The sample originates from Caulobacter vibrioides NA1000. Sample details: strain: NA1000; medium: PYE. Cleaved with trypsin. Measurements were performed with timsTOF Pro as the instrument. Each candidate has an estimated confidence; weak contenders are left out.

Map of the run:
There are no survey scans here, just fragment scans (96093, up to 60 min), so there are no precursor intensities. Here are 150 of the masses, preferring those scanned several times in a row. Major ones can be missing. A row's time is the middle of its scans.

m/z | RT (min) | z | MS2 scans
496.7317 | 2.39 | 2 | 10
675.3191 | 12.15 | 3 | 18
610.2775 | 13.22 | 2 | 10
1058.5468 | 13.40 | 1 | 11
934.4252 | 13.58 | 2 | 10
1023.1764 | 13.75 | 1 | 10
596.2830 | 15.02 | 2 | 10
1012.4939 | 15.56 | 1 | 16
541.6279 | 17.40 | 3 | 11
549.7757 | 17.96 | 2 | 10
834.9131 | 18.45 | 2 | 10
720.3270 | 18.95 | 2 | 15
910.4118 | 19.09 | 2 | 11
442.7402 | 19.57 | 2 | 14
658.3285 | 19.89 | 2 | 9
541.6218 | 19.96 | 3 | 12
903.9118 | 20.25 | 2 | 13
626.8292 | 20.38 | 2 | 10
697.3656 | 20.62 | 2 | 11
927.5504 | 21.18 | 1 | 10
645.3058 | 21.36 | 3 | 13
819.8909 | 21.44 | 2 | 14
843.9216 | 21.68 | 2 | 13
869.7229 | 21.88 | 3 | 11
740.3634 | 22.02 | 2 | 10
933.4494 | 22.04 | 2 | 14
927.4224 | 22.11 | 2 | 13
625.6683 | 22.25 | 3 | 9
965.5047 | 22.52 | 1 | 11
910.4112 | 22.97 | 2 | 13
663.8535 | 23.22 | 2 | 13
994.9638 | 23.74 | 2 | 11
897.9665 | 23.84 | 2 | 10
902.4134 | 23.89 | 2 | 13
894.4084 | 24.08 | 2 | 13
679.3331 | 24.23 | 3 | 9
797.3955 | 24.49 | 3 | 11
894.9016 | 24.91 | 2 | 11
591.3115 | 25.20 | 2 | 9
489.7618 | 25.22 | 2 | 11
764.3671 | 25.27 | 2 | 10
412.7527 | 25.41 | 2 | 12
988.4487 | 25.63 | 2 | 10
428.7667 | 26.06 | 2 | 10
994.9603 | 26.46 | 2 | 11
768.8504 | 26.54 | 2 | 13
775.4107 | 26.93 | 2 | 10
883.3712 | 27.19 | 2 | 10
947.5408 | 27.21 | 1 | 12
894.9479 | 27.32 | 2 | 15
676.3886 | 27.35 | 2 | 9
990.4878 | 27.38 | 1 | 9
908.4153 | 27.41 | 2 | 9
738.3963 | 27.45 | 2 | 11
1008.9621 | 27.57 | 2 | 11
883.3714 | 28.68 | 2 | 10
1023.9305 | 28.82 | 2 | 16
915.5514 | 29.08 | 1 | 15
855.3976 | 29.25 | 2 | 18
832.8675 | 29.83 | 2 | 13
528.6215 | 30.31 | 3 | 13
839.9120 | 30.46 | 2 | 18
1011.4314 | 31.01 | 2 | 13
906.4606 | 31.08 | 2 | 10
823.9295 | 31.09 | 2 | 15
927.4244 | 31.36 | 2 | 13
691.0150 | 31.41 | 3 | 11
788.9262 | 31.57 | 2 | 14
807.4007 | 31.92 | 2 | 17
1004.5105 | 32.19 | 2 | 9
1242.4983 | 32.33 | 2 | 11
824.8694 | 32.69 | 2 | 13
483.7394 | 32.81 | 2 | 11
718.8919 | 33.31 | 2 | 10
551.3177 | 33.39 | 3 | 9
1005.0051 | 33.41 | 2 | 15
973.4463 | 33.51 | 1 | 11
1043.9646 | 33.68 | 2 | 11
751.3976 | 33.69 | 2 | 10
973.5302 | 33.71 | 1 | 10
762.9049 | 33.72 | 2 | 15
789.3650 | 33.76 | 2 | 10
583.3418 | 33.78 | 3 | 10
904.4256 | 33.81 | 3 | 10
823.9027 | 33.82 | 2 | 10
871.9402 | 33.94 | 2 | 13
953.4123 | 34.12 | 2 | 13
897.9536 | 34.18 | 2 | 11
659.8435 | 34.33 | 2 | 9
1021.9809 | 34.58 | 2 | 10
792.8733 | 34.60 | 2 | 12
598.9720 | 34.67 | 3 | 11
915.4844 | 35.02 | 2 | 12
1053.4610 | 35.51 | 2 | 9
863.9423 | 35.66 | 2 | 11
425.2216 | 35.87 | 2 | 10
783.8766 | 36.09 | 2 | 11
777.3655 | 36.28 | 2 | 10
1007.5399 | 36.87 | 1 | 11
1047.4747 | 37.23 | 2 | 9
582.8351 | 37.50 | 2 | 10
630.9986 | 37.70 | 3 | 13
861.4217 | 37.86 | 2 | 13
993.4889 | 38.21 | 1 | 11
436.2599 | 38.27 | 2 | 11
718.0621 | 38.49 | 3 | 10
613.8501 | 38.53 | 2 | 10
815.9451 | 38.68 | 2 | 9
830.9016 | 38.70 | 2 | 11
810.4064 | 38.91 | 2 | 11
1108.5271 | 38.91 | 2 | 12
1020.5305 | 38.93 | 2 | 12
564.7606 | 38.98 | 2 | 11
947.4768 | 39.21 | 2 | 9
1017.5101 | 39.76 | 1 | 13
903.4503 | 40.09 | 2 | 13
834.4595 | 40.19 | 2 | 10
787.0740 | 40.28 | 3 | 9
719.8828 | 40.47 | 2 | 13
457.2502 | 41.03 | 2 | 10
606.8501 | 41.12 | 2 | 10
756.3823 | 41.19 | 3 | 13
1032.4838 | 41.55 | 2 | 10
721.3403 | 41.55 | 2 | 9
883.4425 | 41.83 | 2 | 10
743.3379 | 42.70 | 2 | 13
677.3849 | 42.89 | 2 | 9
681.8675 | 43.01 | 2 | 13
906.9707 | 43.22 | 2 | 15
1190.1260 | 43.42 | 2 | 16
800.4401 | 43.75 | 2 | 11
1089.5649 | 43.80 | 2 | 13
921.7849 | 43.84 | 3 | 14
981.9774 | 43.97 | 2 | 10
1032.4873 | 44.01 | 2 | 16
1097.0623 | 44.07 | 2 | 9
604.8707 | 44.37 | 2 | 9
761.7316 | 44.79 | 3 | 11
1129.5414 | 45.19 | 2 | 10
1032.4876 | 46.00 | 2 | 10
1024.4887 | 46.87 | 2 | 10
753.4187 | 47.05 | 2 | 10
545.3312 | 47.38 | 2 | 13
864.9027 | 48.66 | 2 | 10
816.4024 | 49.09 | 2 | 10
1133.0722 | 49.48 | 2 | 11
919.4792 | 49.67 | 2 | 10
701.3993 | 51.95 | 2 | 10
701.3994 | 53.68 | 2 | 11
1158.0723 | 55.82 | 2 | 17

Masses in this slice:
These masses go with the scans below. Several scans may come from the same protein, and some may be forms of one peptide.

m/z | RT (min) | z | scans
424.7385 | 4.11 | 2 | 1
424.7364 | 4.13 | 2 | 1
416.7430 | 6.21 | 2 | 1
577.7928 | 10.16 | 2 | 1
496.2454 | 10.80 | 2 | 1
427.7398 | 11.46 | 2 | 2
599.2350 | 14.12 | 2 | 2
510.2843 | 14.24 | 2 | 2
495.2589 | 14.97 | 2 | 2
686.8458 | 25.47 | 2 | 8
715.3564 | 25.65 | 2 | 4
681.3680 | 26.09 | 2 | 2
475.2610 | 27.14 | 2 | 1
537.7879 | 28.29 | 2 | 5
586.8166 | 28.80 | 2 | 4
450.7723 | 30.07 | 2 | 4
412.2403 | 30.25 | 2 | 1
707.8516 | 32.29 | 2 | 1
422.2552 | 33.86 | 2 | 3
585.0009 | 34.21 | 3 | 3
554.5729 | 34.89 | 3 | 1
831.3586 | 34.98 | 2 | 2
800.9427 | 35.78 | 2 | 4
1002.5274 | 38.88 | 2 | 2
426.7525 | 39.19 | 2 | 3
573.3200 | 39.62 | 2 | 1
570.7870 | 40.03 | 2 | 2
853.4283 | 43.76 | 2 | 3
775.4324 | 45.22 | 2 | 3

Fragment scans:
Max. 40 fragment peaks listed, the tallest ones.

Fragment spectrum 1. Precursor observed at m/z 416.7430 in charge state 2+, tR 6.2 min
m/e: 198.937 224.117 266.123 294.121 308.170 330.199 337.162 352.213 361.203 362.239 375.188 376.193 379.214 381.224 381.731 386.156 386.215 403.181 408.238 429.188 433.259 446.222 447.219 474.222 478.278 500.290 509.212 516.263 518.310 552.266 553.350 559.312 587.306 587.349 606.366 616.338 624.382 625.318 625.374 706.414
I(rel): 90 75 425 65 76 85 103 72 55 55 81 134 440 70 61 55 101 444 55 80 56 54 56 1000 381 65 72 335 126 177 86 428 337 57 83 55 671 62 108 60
Rank 1: AHAGHLVK
Chance of being right: 0.99
Ions assigned: 266.123 is HAG internal, 308.170 is GHL internal, 337.162 is b(4), 381.224 is y(7)++, 474.222 is b(5), 553.350 is y(5), 559.312 is a(6), 587.306 is b(6), 624.382 is y(6)

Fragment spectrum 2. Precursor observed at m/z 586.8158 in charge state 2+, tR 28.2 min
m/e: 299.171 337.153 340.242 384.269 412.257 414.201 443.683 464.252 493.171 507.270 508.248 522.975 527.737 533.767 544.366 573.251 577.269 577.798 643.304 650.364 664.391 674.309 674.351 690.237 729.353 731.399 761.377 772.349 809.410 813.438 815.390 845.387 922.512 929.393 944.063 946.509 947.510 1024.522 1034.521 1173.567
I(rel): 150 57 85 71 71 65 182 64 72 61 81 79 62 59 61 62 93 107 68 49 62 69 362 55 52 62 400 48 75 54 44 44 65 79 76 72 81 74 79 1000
Rank 1: LNALSGEALER
Chance of being right: 0.90
Ions assigned: 299.171 is b(3), 412.257 is b(4), 464.252 is y(9)-H2O++, 674.351 is y(6), 761.377 is y(7)

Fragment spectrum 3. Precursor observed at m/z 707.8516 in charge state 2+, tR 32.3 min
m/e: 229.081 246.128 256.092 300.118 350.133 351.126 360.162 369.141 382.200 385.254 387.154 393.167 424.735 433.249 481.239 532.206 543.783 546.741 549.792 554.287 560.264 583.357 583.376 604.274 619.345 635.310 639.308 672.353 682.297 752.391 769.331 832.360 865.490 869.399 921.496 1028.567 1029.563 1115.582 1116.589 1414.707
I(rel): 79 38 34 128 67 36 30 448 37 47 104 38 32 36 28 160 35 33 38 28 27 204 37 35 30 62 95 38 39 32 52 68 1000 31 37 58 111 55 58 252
Rank 1: [+42.0106]-ADASYPNAPTPIR
Chance of being right: 0.99
Ions assigned: 229.081 is b(2), 300.118 is b(3), 369.141 is b(4)-H2O, 385.254 is y(3), 387.154 is b(4), 424.735 is y(8)-NH3++, 433.249 is y(8)++, 481.239 is PNAPT internal, 532.206 is b(5)-H2O, 549.792 is y(10)-NH3++, 583.357 is y(5), 832.360 is b(8), 865.490 is y(8), 1028.567 is y(9), 1115.582 is y(10), 1116.589 is y(10) 13C, 1414.707 is p

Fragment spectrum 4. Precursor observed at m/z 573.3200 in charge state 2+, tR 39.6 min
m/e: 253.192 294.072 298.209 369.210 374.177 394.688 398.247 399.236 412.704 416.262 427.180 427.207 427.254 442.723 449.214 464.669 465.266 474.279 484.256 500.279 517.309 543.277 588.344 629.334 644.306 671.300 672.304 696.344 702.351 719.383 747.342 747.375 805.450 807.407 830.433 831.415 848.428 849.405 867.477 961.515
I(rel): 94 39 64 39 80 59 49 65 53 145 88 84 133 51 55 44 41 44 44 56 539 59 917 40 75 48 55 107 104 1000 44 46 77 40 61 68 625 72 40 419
Rank 1: ALLEMATQLR
Chance of being right: 0.99
Ions assigned: 298.209 is b(3), 374.177 is LEM internal, 398.247 is y(3)-H2O, 399.236 is y(3)-NH3, 416.262 is y(3), 427.254 is b(4), 500.279 is y(4)-NH3, 517.309 is y(4), 588.344 is y(5), 629.334 is b(6), 702.351 is y(6)-NH3, 719.383 is y(6), 831.415 is y(7)-NH3, 848.428 is y(7), 961.515 is y(8)

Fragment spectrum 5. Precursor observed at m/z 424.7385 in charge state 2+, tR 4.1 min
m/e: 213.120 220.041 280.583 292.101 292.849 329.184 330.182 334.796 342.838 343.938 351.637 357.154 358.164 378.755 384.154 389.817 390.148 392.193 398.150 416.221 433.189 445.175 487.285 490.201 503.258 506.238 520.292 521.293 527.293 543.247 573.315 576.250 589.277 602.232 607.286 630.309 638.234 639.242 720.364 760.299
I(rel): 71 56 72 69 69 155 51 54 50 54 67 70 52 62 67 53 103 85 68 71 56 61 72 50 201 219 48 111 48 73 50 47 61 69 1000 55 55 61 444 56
Rank 1: KITC[+57.0215]QAK
Chance of being right: 0.98
Ions assigned: 329.184 is y(3)-NH3, 390.148 is TC[+57.0215]Q internal, 416.221 is p-NH3++, 503.258 is b(4), 506.238 is y(4), 589.277 is y(5)-H2O, 607.286 is y(5), 720.364 is y(6)

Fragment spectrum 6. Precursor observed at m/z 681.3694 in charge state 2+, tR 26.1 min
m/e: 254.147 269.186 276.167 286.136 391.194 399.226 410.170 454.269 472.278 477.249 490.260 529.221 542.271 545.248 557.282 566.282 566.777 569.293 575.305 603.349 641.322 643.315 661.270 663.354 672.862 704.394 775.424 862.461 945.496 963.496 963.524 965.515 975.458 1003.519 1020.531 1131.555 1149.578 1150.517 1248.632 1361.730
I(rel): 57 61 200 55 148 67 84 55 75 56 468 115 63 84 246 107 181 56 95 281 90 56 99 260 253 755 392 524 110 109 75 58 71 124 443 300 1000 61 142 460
Rank 1: LVEGTSATIVDTR
Chance of being right: 0.99
Ions assigned: 276.167 is y(2), 391.194 is y(3), 399.226 is b(4), 490.260 is y(4), 566.282 is y(11)-H2O++, 566.777 is y(11)-NH3++, 569.293 is b(6)-H2O, 603.349 is y(5), 672.862 is p-NH3++, 704.394 is y(6), 775.424 is y(7), 862.461 is y(8), 945.496 is y(9)-H2O, 963.524 is y(9), 1003.519 is y(10)-NH3, 1020.531 is y(10), 1131.555 is y(11)-H2O, 1149.578 is y(11), 1248.632 is y(12), 1361.730 is p

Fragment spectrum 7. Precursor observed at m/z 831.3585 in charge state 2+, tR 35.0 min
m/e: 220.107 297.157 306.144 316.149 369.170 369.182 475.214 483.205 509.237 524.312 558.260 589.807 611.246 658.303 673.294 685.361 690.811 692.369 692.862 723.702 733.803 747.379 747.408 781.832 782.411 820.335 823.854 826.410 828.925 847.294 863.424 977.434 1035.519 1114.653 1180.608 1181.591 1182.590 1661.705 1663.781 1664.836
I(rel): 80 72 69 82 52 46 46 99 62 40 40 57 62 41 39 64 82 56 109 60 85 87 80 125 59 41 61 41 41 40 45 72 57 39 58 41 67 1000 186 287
Rank 1: VHMDAMDDPFAAADR
Chance of being right: 0.90
Ions assigned: 483.205 is b(4), 747.379 is y(7), 781.832 is y(14)++, 977.434 is y(9), 1661.705 is p

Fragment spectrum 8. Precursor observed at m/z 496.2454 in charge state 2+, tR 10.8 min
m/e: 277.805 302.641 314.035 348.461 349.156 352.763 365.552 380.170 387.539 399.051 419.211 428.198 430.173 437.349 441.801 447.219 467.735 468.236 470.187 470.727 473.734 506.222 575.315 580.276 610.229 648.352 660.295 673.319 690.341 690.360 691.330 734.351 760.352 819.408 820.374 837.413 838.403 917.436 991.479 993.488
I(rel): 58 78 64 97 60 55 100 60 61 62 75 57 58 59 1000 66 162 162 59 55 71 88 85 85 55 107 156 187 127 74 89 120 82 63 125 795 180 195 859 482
Rank 1: GPFDKDGQK
Chance of being right: 0.99
Ions assigned: 419.211 is y(7)++, 447.219 is y(4), 467.735 is y(8)++, 468.236 is y(8)++ 13C, 506.222 is FDKD internal, 575.315 is y(5), 660.295 is b(6), 673.319 is y(6)-NH3, 690.341 is y(6), 819.408 is y(7)-H2O, 820.374 is y(7)-NH3, 837.413 is y(7), 917.436 is y(8)-NH3, 991.479 is p

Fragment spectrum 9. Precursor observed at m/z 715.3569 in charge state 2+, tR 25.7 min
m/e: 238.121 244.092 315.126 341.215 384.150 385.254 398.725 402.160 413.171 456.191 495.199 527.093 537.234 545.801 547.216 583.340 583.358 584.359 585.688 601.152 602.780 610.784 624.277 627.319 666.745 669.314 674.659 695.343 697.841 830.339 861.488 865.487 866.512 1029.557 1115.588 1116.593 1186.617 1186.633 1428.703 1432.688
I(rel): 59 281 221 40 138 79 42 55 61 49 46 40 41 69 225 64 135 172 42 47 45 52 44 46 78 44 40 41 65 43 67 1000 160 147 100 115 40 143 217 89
Against scan 3, the neutral mass is about 15.01 Da heavier. Shared peaks include that scan's y(3), y(5), y(8) and y(10). Shifted by that mass: that scan's b(2) to 244.092, b(3) to 315.126, b(4) to 402.160.
Rank 1: [+57.0215]-ADASYPNAPTPIR
Chance of being right: 0.65
Other candidates: AD[+57.0215]ASYPNAPTPIR (0.05)
Ions assigned (top candidate): 244.092 is b(2), 315.126 is b(3), 384.150 is b(4)-H2O, 385.254 is y(3), 402.160 is b(4), 547.216 is b(5)-H2O, 583.358 is y(5), 865.487 is y(8), 1115.588 is y(10), 1116.593 is y(10) 13C, 1186.617 is y(11)

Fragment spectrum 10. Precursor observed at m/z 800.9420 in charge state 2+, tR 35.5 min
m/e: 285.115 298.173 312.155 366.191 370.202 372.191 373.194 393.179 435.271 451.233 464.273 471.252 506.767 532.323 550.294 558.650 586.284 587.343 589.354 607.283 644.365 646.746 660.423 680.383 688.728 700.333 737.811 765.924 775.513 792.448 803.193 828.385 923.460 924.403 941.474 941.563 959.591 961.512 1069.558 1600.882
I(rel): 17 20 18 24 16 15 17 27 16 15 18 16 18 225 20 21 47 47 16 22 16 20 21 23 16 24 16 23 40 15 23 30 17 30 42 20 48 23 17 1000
Rank 1: AGLGEASGNALKPIFR
Chance of being right: 0.90
Ions assigned: 435.271 is y(3), 532.323 is y(4), 586.284 is b(7), 587.343 is y(11)++, 660.423 is y(5), 680.383 is y(13)++, 828.385 is b(10), 923.460 is b(11)-H2O, 941.474 is b(11), 941.563 is y(8)-NH3, 1069.558 is b(12), 1600.882 is p

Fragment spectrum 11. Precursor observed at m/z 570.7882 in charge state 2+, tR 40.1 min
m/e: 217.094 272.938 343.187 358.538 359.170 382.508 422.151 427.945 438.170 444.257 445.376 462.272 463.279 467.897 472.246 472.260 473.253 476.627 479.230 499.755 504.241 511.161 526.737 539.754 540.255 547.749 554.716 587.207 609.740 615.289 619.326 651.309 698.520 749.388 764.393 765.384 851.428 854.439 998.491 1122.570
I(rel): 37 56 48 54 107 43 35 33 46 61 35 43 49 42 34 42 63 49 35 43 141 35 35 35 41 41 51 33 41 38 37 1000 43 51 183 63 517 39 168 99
Rank 1: AAFSIFEAER
Chance of being right: 0.99
Ions assigned: 359.170 is b(4)-H2O, 472.260 is b(5)-H2O, 499.755 is y(8)++, 504.241 is y(4), 619.326 is b(6)-H2O, 651.309 is y(5), 764.393 is y(6), 851.428 is y(7), 998.491 is y(8)

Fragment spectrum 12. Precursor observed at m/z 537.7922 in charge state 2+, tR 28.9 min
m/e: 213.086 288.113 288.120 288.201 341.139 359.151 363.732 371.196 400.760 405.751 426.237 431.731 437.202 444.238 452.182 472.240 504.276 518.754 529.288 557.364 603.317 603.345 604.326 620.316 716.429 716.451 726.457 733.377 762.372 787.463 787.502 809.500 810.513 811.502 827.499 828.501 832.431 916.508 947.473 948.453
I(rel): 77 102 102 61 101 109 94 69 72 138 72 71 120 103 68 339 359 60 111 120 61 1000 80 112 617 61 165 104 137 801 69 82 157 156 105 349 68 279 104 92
Rank 1: TGEALVESIR
Chance of being right: 0.99
Ions assigned: 288.120 is b(3), 288.201 is y(2), 341.139 is b(4)-H2O, 359.151 is b(4), 472.240 is b(5), 504.276 is y(4), 529.288 is p-NH3++, 603.345 is y(5), 716.429 is y(6), 787.463 is y(7), 916.508 is y(8)

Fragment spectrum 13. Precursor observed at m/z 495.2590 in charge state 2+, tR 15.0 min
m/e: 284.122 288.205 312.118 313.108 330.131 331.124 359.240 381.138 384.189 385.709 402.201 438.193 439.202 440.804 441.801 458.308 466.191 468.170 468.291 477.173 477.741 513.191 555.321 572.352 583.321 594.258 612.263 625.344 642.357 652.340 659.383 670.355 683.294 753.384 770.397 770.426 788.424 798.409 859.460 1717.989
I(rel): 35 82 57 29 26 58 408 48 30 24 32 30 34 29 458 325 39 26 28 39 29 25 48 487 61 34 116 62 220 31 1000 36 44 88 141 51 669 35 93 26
Rank 1: unidentified
Seems to contain ions of: EAESNVAIR [z=2] - 288.205 is y(2), 330.131 is b(3), 359.240 is y(3), 458.308 is y(4), 572.352 is y(5), 659.383 is y(6), 788.424 is y(7), 859.460 is y(8)

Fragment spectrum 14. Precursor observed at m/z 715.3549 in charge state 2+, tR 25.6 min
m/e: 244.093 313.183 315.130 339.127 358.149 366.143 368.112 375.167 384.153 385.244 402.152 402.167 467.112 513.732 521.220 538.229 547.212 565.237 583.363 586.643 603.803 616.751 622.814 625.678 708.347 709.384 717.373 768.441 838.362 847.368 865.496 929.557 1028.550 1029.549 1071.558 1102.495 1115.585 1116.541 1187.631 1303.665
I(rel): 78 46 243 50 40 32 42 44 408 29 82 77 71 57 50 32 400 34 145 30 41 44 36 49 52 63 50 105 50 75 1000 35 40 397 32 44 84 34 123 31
Relative to scan 3, the neutral mass is about 15.01 Da heavier. Shared peaks include scan 3's y(5), y(8), y(9) and y(10). Moved by the same mass: scan 3's b(2) to 244.093, b(3) to 315.130, b(4) to 402.167, b(8) to 847.368.
Rank 1: [+57.0215]-ADASYPNAPTPIR
Chance of being right: 0.65
Other candidates: AD[+57.0215]ASYPNAPTPIR (0.10)
Ions assigned (top candidate): 244.093 is b(2), 315.130 is b(3), 375.167 is YPN internal, 384.153 is b(4)-H2O, 402.167 is b(4), 547.212 is b(5)-H2O, 565.237 is b(5), 583.363 is y(5), 768.441 is y(7), 847.368 is b(8), 865.496 is y(8), 1028.550 is y(9), 1115.585 is y(10)

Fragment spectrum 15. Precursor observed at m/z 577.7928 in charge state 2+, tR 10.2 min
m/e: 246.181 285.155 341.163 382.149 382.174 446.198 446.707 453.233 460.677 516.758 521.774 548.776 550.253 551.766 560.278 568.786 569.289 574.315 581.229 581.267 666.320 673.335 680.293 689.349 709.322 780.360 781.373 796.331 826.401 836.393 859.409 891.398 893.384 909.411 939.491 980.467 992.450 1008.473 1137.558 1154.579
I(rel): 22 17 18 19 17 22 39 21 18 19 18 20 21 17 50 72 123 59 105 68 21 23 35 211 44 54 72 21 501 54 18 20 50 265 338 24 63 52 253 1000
Rank 1: NTIHDQAEVK
Chance of being right: 0.99
Ions assigned: 246.181 is y(2), 382.174 is b(7)-NH3++, 446.198 is b(8)-H2O++, 568.786 is p-H2O++, 569.289 is p-NH3++, 574.315 is y(5), 581.267 is b(5), 689.349 is y(6), 709.322 is b(6), 780.360 is b(7), 826.401 is y(7), 891.398 is b(8)-H2O, 909.411 is b(8), 939.491 is y(8), 1008.473 is b(9), 1154.579 is p

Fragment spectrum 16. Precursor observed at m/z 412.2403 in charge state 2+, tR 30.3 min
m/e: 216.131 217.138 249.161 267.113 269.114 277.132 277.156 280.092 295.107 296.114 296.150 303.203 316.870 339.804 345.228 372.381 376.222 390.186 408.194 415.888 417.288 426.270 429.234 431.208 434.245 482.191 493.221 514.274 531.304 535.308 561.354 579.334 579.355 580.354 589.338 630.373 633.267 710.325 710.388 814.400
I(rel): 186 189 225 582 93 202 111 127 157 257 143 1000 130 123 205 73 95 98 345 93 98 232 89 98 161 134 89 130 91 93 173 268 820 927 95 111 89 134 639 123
Rank 1: LMYIVGK
Chance of being right: 0.90
Ions assigned: 217.138 is a(2), 303.203 is y(3), 376.222 is YIV internal, 390.186 is b(3)-H2O, 408.194 is b(3), 579.355 is y(5), 710.388 is y(6)

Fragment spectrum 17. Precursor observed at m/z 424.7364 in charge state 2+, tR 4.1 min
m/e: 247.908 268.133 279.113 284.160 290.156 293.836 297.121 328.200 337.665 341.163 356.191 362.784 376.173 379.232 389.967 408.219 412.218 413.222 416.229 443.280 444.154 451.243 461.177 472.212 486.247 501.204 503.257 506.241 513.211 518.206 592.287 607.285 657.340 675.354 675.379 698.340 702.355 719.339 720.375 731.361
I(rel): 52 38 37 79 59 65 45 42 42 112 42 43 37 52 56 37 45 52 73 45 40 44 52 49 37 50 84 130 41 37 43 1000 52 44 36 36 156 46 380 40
Same precursor as scan 5 and at about the same time. The peaks in common include scan 5's b(4), y(4), y(5) and y(6).
Rank 1: KITC[+57.0215]QAK
Chance of being right: 0.99
Ions assigned: 416.229 is p-NH3++, 461.177 is TC[+57.0215]QA internal, 486.247 is b(4)-NH3, 503.257 is b(4), 506.241 is y(4), 607.285 is y(5), 702.355 is b(6), 720.375 is y(6)

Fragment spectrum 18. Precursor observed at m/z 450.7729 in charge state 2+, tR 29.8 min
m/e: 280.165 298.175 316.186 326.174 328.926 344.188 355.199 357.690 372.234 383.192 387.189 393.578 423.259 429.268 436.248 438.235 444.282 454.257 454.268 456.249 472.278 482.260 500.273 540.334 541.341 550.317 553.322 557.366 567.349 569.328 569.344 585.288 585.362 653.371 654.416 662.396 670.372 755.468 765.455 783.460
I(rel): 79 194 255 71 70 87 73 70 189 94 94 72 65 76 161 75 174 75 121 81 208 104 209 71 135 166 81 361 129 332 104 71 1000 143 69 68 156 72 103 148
Rank 1: LKETIPTV
Chance of being right: 0.90
Ions assigned: 298.175 is y(3)-H2O, 316.186 is y(3), 429.268 is y(4), 444.282 is a(4), 454.268 is b(4)-H2O, 472.278 is b(4), 557.366 is a(5), 567.349 is b(5)-H2O, 585.362 is b(5), 755.468 is a(7), 765.455 is b(7)-H2O, 783.460 is b(7)

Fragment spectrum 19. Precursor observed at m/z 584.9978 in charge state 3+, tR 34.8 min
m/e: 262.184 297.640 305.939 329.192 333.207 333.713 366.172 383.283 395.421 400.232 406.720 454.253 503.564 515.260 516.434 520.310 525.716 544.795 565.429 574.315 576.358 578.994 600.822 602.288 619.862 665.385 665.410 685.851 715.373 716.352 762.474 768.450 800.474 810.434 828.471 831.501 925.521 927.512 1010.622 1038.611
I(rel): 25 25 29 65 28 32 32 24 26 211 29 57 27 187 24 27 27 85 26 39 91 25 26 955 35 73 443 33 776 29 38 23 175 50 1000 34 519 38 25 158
Rank 1: LIRPANYPILSDAPGR
Chance of being right: 0.99
Ions assigned: 329.192 is y(3), 333.207 is b(6)++, 383.283 is b(3), 400.232 is y(4), 454.253 is b(8)-H2O++, 515.260 is y(5), 544.795 is y(10)++, 576.358 is b(10)++, 578.994 is p-H2O+++, 602.288 is y(6), 619.862 is b(11)++, 665.410 is b(6), 685.851 is y(13)++, 715.373 is y(7), 800.474 is a(7), 810.434 is y(8)-H2O, 828.471 is b(7), 925.521 is b(8), 1038.611 is b(9)

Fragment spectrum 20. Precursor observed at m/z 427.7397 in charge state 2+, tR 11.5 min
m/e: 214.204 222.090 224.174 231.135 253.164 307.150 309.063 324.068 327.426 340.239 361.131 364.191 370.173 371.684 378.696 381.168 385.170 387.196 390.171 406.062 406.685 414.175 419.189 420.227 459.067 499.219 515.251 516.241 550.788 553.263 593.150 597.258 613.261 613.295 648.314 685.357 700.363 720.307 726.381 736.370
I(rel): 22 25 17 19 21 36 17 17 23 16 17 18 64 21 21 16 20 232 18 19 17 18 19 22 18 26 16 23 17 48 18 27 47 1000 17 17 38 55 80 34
Rank 1: KIPEPDR
Chance of being right: 0.98
Ions assigned: 224.174 is b(2)-H2O, 307.150 is y(5)++, 370.173 is y(3)-NH3, 387.196 is y(3), 499.219 is y(4)-NH3, 516.241 is y(4), 613.295 is y(5), 726.381 is y(6)

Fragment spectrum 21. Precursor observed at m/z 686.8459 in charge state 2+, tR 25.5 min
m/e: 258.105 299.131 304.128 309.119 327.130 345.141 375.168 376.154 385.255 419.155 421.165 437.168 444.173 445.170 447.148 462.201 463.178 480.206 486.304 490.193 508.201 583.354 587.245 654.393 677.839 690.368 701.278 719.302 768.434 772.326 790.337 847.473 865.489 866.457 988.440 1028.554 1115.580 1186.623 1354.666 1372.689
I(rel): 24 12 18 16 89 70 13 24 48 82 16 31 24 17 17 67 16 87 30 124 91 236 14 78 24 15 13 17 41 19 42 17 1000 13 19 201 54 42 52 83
Compared with scan 3, the neutral mass is about 42.01 Da lighter. Shared peaks include scan 3's y(3), y(5), y(8), y(9) and y(10). Shifted by that mass: scan 3's b(3) to 258.105, b(4) to 345.141, b(8) to 790.337.
Rank 1: ADASYPNAPTPIR
Chance of being right: 0.99
Ions assigned: 258.105 is b(3), 327.130 is b(4)-H2O, 345.141 is b(4), 375.168 is YPN internal, 385.255 is y(3), 437.168 is DASY internal, 462.201 is SYPN internal, 480.206 is a(5), 486.304 is y(4), 490.193 is b(5)-H2O, 508.201 is b(5), 583.354 is y(5), 587.245 is b(6)-H2O, 654.393 is y(6), 677.839 is p-H2O++, 701.278 is b(7)-H2O, 719.302 is b(7), 768.434 is y(7), 772.326 is b(8)-H2O, 790.337 is b(8), 847.473 is y(8)-H2O, 865.489 is y(8), 988.440 is b(10), 1028.554 is y(9), 1115.580 is y(10), 1186.623 is y(11), 1372.689 is p

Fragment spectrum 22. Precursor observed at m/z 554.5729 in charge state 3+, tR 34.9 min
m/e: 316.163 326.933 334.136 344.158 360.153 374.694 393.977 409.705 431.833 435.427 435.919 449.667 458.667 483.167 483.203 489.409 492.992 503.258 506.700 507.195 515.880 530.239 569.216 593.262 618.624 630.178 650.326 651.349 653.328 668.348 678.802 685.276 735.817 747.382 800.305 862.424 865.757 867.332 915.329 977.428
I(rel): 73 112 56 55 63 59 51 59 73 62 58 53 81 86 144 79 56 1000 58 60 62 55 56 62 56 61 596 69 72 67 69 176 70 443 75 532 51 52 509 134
Same neutral mass as scan 7, in a different charge state and at about the same time. The peaks in common include scan 7's b(4), y(7) and y(9).
Rank 1: VHMDAMDDPFAAADR
Chance of being right: 0.90
Ions assigned: 316.163 is PFA internal, 334.136 is b(6)-H2O++, 344.158 is y(3)-NH3, 360.153 is DPF internal, 483.203 is b(4), 503.258 is y(5), 506.700 is b(9)++, 650.326 is y(6), 685.276 is b(6), 747.382 is y(7), 800.305 is b(7), 915.329 is b(8), 977.428 is y(9)

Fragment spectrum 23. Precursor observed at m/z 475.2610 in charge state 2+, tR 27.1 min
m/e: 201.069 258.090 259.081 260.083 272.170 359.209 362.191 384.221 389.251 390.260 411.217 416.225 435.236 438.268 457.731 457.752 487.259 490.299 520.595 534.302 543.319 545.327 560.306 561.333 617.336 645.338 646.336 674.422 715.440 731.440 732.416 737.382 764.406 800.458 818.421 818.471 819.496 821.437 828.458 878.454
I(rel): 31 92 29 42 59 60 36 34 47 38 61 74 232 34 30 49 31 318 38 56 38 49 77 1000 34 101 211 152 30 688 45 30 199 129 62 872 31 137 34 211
Rank 1: MSGIATLTR
Chance of being right: 0.99
Ions assigned: 201.069 is b(2)-H2O, 258.090 is b(3)-H2O, 272.170 is y(5)-H2O++, 389.251 is y(3), 490.299 is y(4), 543.319 is y(5)-H2O, 561.333 is y(5), 674.422 is y(6), 731.440 is y(7), 800.458 is y(8)-H2O, 818.471 is y(8)

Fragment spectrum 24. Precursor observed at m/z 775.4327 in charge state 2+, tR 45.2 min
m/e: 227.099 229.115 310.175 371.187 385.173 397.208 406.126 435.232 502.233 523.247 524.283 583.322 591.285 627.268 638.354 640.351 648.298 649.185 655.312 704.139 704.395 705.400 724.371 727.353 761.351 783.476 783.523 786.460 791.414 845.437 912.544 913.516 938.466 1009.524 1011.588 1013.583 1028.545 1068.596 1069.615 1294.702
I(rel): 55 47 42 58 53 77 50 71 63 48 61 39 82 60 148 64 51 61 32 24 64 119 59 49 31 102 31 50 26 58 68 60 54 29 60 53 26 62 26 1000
Rank 1: AALPEGVEPLAVDLR
Chance of being right: 0.90
Ions assigned: 397.208 is LPEG internal, 638.354 is b(7), 704.395 is y(13)++, 783.476 is y(7), 1011.588 is y(9), 1068.596 is y(10), 1294.702 is y(12)

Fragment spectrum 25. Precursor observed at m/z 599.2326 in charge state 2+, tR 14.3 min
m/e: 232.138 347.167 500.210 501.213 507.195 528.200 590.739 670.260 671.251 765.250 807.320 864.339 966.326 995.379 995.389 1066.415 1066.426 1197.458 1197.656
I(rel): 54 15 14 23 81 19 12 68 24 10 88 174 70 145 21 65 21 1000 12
Rank 1: MAMGHYC[+57.0215]DGR
Chance of being right: 0.99
Ions assigned: 232.138 is y(2), 347.167 is y(3), 500.210 is a(5), 507.195 is y(4), 528.200 is b(5), 670.260 is y(5), 807.320 is y(6), 864.339 is y(7), 966.326 is b(8), 995.379 is y(8), 1066.415 is y(9), 1197.458 is p

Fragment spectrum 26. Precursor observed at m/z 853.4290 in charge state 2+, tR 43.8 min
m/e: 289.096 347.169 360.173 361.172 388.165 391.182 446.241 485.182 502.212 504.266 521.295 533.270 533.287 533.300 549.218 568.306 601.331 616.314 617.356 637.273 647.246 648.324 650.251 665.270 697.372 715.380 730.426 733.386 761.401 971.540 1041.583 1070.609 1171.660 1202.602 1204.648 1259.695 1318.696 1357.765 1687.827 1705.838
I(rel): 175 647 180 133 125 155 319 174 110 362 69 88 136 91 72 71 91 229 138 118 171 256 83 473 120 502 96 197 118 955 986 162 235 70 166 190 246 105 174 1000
Rank 1: AC[+57.0215]GVNYPDVLIIEDK
Chance of being right: 0.99
Ions assigned: 289.096 is b(3), 360.173 is a(4), 388.165 is b(4), 391.182 is y(3), 485.182 is b(5)-NH3, 502.212 is b(5), 504.266 is y(4), 521.295 is y(9)++, 617.356 is y(5), 637.273 is a(6), 665.270 is b(6), 730.426 is y(6), 1041.583 is y(9), 1202.602 is b(11), 1204.648 is y(10), 1318.696 is y(11), 1705.838 is p

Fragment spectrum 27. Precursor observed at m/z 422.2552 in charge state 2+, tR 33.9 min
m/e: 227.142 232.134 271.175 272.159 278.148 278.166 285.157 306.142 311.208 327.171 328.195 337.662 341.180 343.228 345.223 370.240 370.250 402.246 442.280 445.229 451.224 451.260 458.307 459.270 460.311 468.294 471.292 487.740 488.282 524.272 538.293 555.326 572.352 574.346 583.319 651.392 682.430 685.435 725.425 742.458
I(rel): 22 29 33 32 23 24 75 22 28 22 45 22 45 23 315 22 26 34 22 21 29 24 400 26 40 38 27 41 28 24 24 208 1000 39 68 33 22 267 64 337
Rank 1: TGLNLLGR
Chance of being right: 0.99
Ions assigned: 272.159 is b(3), 278.166 is y(5)-NH3++, 285.157 is GLN internal, 328.195 is y(3)-NH3, 343.228 is y(6)++, 345.223 is y(3), 458.307 is y(4), 555.326 is y(5)-NH3, 572.352 is y(5), 651.392 is b(7)-H2O, 685.435 is y(6), 725.425 is y(7)-NH3, 742.458 is y(7)

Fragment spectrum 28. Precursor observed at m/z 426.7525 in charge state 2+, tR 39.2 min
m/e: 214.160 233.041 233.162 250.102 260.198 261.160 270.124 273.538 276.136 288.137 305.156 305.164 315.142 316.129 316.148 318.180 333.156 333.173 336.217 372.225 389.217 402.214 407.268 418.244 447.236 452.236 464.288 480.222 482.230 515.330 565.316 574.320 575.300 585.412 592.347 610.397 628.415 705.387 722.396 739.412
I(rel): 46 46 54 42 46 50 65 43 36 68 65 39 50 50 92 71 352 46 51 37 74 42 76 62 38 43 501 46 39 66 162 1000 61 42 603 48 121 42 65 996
Rank 1: LFQGFLK
Chance of being right: 0.98
Ions assigned: 233.162 is a(2), 260.198 is y(2), 261.160 is b(2), 276.136 is FQ internal, 318.180 is GFL internal, 333.156 is FQG internal, 389.217 is b(3), 407.268 is y(3), 418.244 is p-NH3++, 464.288 is y(4), 480.222 is FQGF internal, 575.300 is b(5)-H2O, 592.347 is y(5), 722.396 is y(6)-NH3, 739.412 is y(6)

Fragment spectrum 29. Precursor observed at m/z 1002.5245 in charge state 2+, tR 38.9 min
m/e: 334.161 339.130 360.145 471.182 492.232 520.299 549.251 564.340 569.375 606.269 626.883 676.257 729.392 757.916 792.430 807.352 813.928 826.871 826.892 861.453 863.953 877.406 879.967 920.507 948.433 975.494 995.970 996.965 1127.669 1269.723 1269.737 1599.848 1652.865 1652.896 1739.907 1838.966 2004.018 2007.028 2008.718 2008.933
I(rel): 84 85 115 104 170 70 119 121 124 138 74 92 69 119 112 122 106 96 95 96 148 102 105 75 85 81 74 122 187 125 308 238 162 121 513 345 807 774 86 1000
Rank 1: unknown

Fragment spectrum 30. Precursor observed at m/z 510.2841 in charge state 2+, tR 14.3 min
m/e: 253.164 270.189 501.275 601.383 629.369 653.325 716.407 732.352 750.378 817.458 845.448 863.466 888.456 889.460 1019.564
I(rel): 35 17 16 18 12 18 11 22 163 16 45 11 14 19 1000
Rank 1: IRPYVSER
Chance of being right: 0.99
Ions assigned: 253.164 is b(2)-NH3, 270.189 is b(2), 501.275 is p-H2O++, 601.383 is a(5), 629.369 is b(5), 653.325 is y(5), 716.407 is b(6), 750.378 is y(6), 817.458 is a(7), 845.448 is b(7), 888.456 is y(7)-H2O, 889.460 is y(7)-NH3, 1019.564 is p

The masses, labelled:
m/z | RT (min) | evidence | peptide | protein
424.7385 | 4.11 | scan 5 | KITC[+57.0215]QAK | Uncharacterized protein (A0A0H3C3P6)
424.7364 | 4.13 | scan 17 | KITC[+57.0215]QAK | Uncharacterized protein (A0A0H3C3P6)
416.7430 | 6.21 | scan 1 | AHAGHLVK | Probable nicotinate-nucleotide pyrophosphorylase [carboxylating] (A0A0H3CB69)
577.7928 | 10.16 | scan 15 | NTIHDQAEVK | Uncharacterized protein (A0A0H3C3P6)
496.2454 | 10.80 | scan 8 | GPFDKDGQK | Quinone oxidoreductase (A0A0H3C4H1)
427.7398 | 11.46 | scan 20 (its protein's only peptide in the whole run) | KIPEPDR | HicB-family RNAse H fold protein (A0A0H3CBY6) (rests on one peptide)
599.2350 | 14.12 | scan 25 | MAMGHYC[+57.0215]DGR | Metallophosphatase domain protein (A0A0H3CEN8)
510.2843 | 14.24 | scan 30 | IRPYVSER | Quinone oxidoreductase (A0A0H3C4H1)
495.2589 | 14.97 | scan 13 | unassigned | -
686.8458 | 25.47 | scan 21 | ADASYPNAPTPIR | DUF983 domain-containing protein (A0A0H3CCP1)
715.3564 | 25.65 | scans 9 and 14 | [+57.0215]-ADASYPNAPTPIR (uncertain) | DUF983 domain-containing protein (A0A0H3CCP1), if the peptide is right
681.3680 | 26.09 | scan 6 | LVEGTSATIVDTR | Probable nicotinate-nucleotide pyrophosphorylase [carboxylating] (A0A0H3CB69)
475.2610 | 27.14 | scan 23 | MSGIATLTR | Probable nicotinate-nucleotide pyrophosphorylase [carboxylating] (A0A0H3CB69)
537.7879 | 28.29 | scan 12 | TGEALVESIR | Rhamnosyl transferase (A0A0H3C6Z5)
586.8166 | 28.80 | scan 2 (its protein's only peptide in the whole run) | LNALSGEALER | SapC family protein (A0A0H3C718) (rests on one peptide)
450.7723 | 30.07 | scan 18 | LKETIPTV | Metallophosphatase domain protein (A0A0H3CEN8)
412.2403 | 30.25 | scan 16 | LMYIVGK | Uncharacterized protein (A0A0H3C3P6)
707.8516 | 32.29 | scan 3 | [+42.0106]-ADASYPNAPTPIR | DUF983 domain-containing protein (A0A0H3CCP1)
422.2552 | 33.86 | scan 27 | TGLNLLGR | Probable nicotinate-nucleotide pyrophosphorylase [carboxylating] (A0A0H3CB69)
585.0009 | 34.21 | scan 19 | LIRPANYPILSDAPGR | Metallophosphatase domain protein (A0A0H3CEN8)
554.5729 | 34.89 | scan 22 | VHMDAMDDPFAAADR | Metallophosphatase domain protein (A0A0H3CEN8)
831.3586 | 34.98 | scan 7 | VHMDAMDDPFAAADR | Metallophosphatase domain protein (A0A0H3CEN8)
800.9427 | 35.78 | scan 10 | AGLGEASGNALKPIFR | Tetratricopeptide repeat family protein (A0A0H3C7F9)
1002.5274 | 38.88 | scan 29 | unassigned | -
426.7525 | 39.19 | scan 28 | LFQGFLK | DUF983 domain-containing protein (A0A0H3CCP1)
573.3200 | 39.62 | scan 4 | ALLEMATQLR | Uncharacterized protein (A0A0H3C3P6)
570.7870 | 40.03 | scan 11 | AAFSIFEAER | Tetratricopeptide repeat family protein (A0A0H3C7F9)
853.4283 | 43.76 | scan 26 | AC[+57.0215]GVNYPDVLIIEDK | Quinone oxidoreductase (A0A0H3C4H1)
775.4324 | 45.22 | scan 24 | AALPEGVEPLAVDLR | Tetratricopeptide repeat family protein (A0A0H3C7F9)

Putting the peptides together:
- Scans 1, 6, 23 and 27: 4 peptides of Probable nicotinate-nucleotide pyrophosphorylase [carboxylating] (CCNA_03009, A0A0H3CB69). These scans cover residues 104-120, 125-137 and 189-196 of its 282 residues.
- Scans 3, 21 and 28: 2 peptides of DUF983 domain-containing protein (CCNA_03214, A0A0H3CCP1). These scans cover residues 2-14 and 29-35 of its 136 residues. Scans 9 and 14 may belong here too.
- Scans 4, 5, 15, 16 and 17: 4 peptides of Uncharacterized protein (CCNA_00425, A0A0H3C3P6). These scans cover residues 45-54, 58-67, 123-129 and 144-150 of its 153 residues.
- Scans 7, 18, 19, 22 and 25: 4 peptides of Metallophosphatase domain protein (CCNA_03353, A0A0H3CEN8). These scans cover residues 89-104, 126-140, 167-176 and 270-277 of its 277 residues.
- Scans 8, 26 and 30: 3 peptides of Quinone oxidoreductase (CCNA_00095, A0A0H3C4H1). These scans cover residues 36-50, 194-202 and 298-305 of its 332 residues.
- Scans 10, 11 and 24: 3 peptides of Tetratricopeptide repeat family protein (CCNA_01479, A0A0H3C7F9). These scans cover residues 39-54, 133-147 and 392-401 of its 687 residues.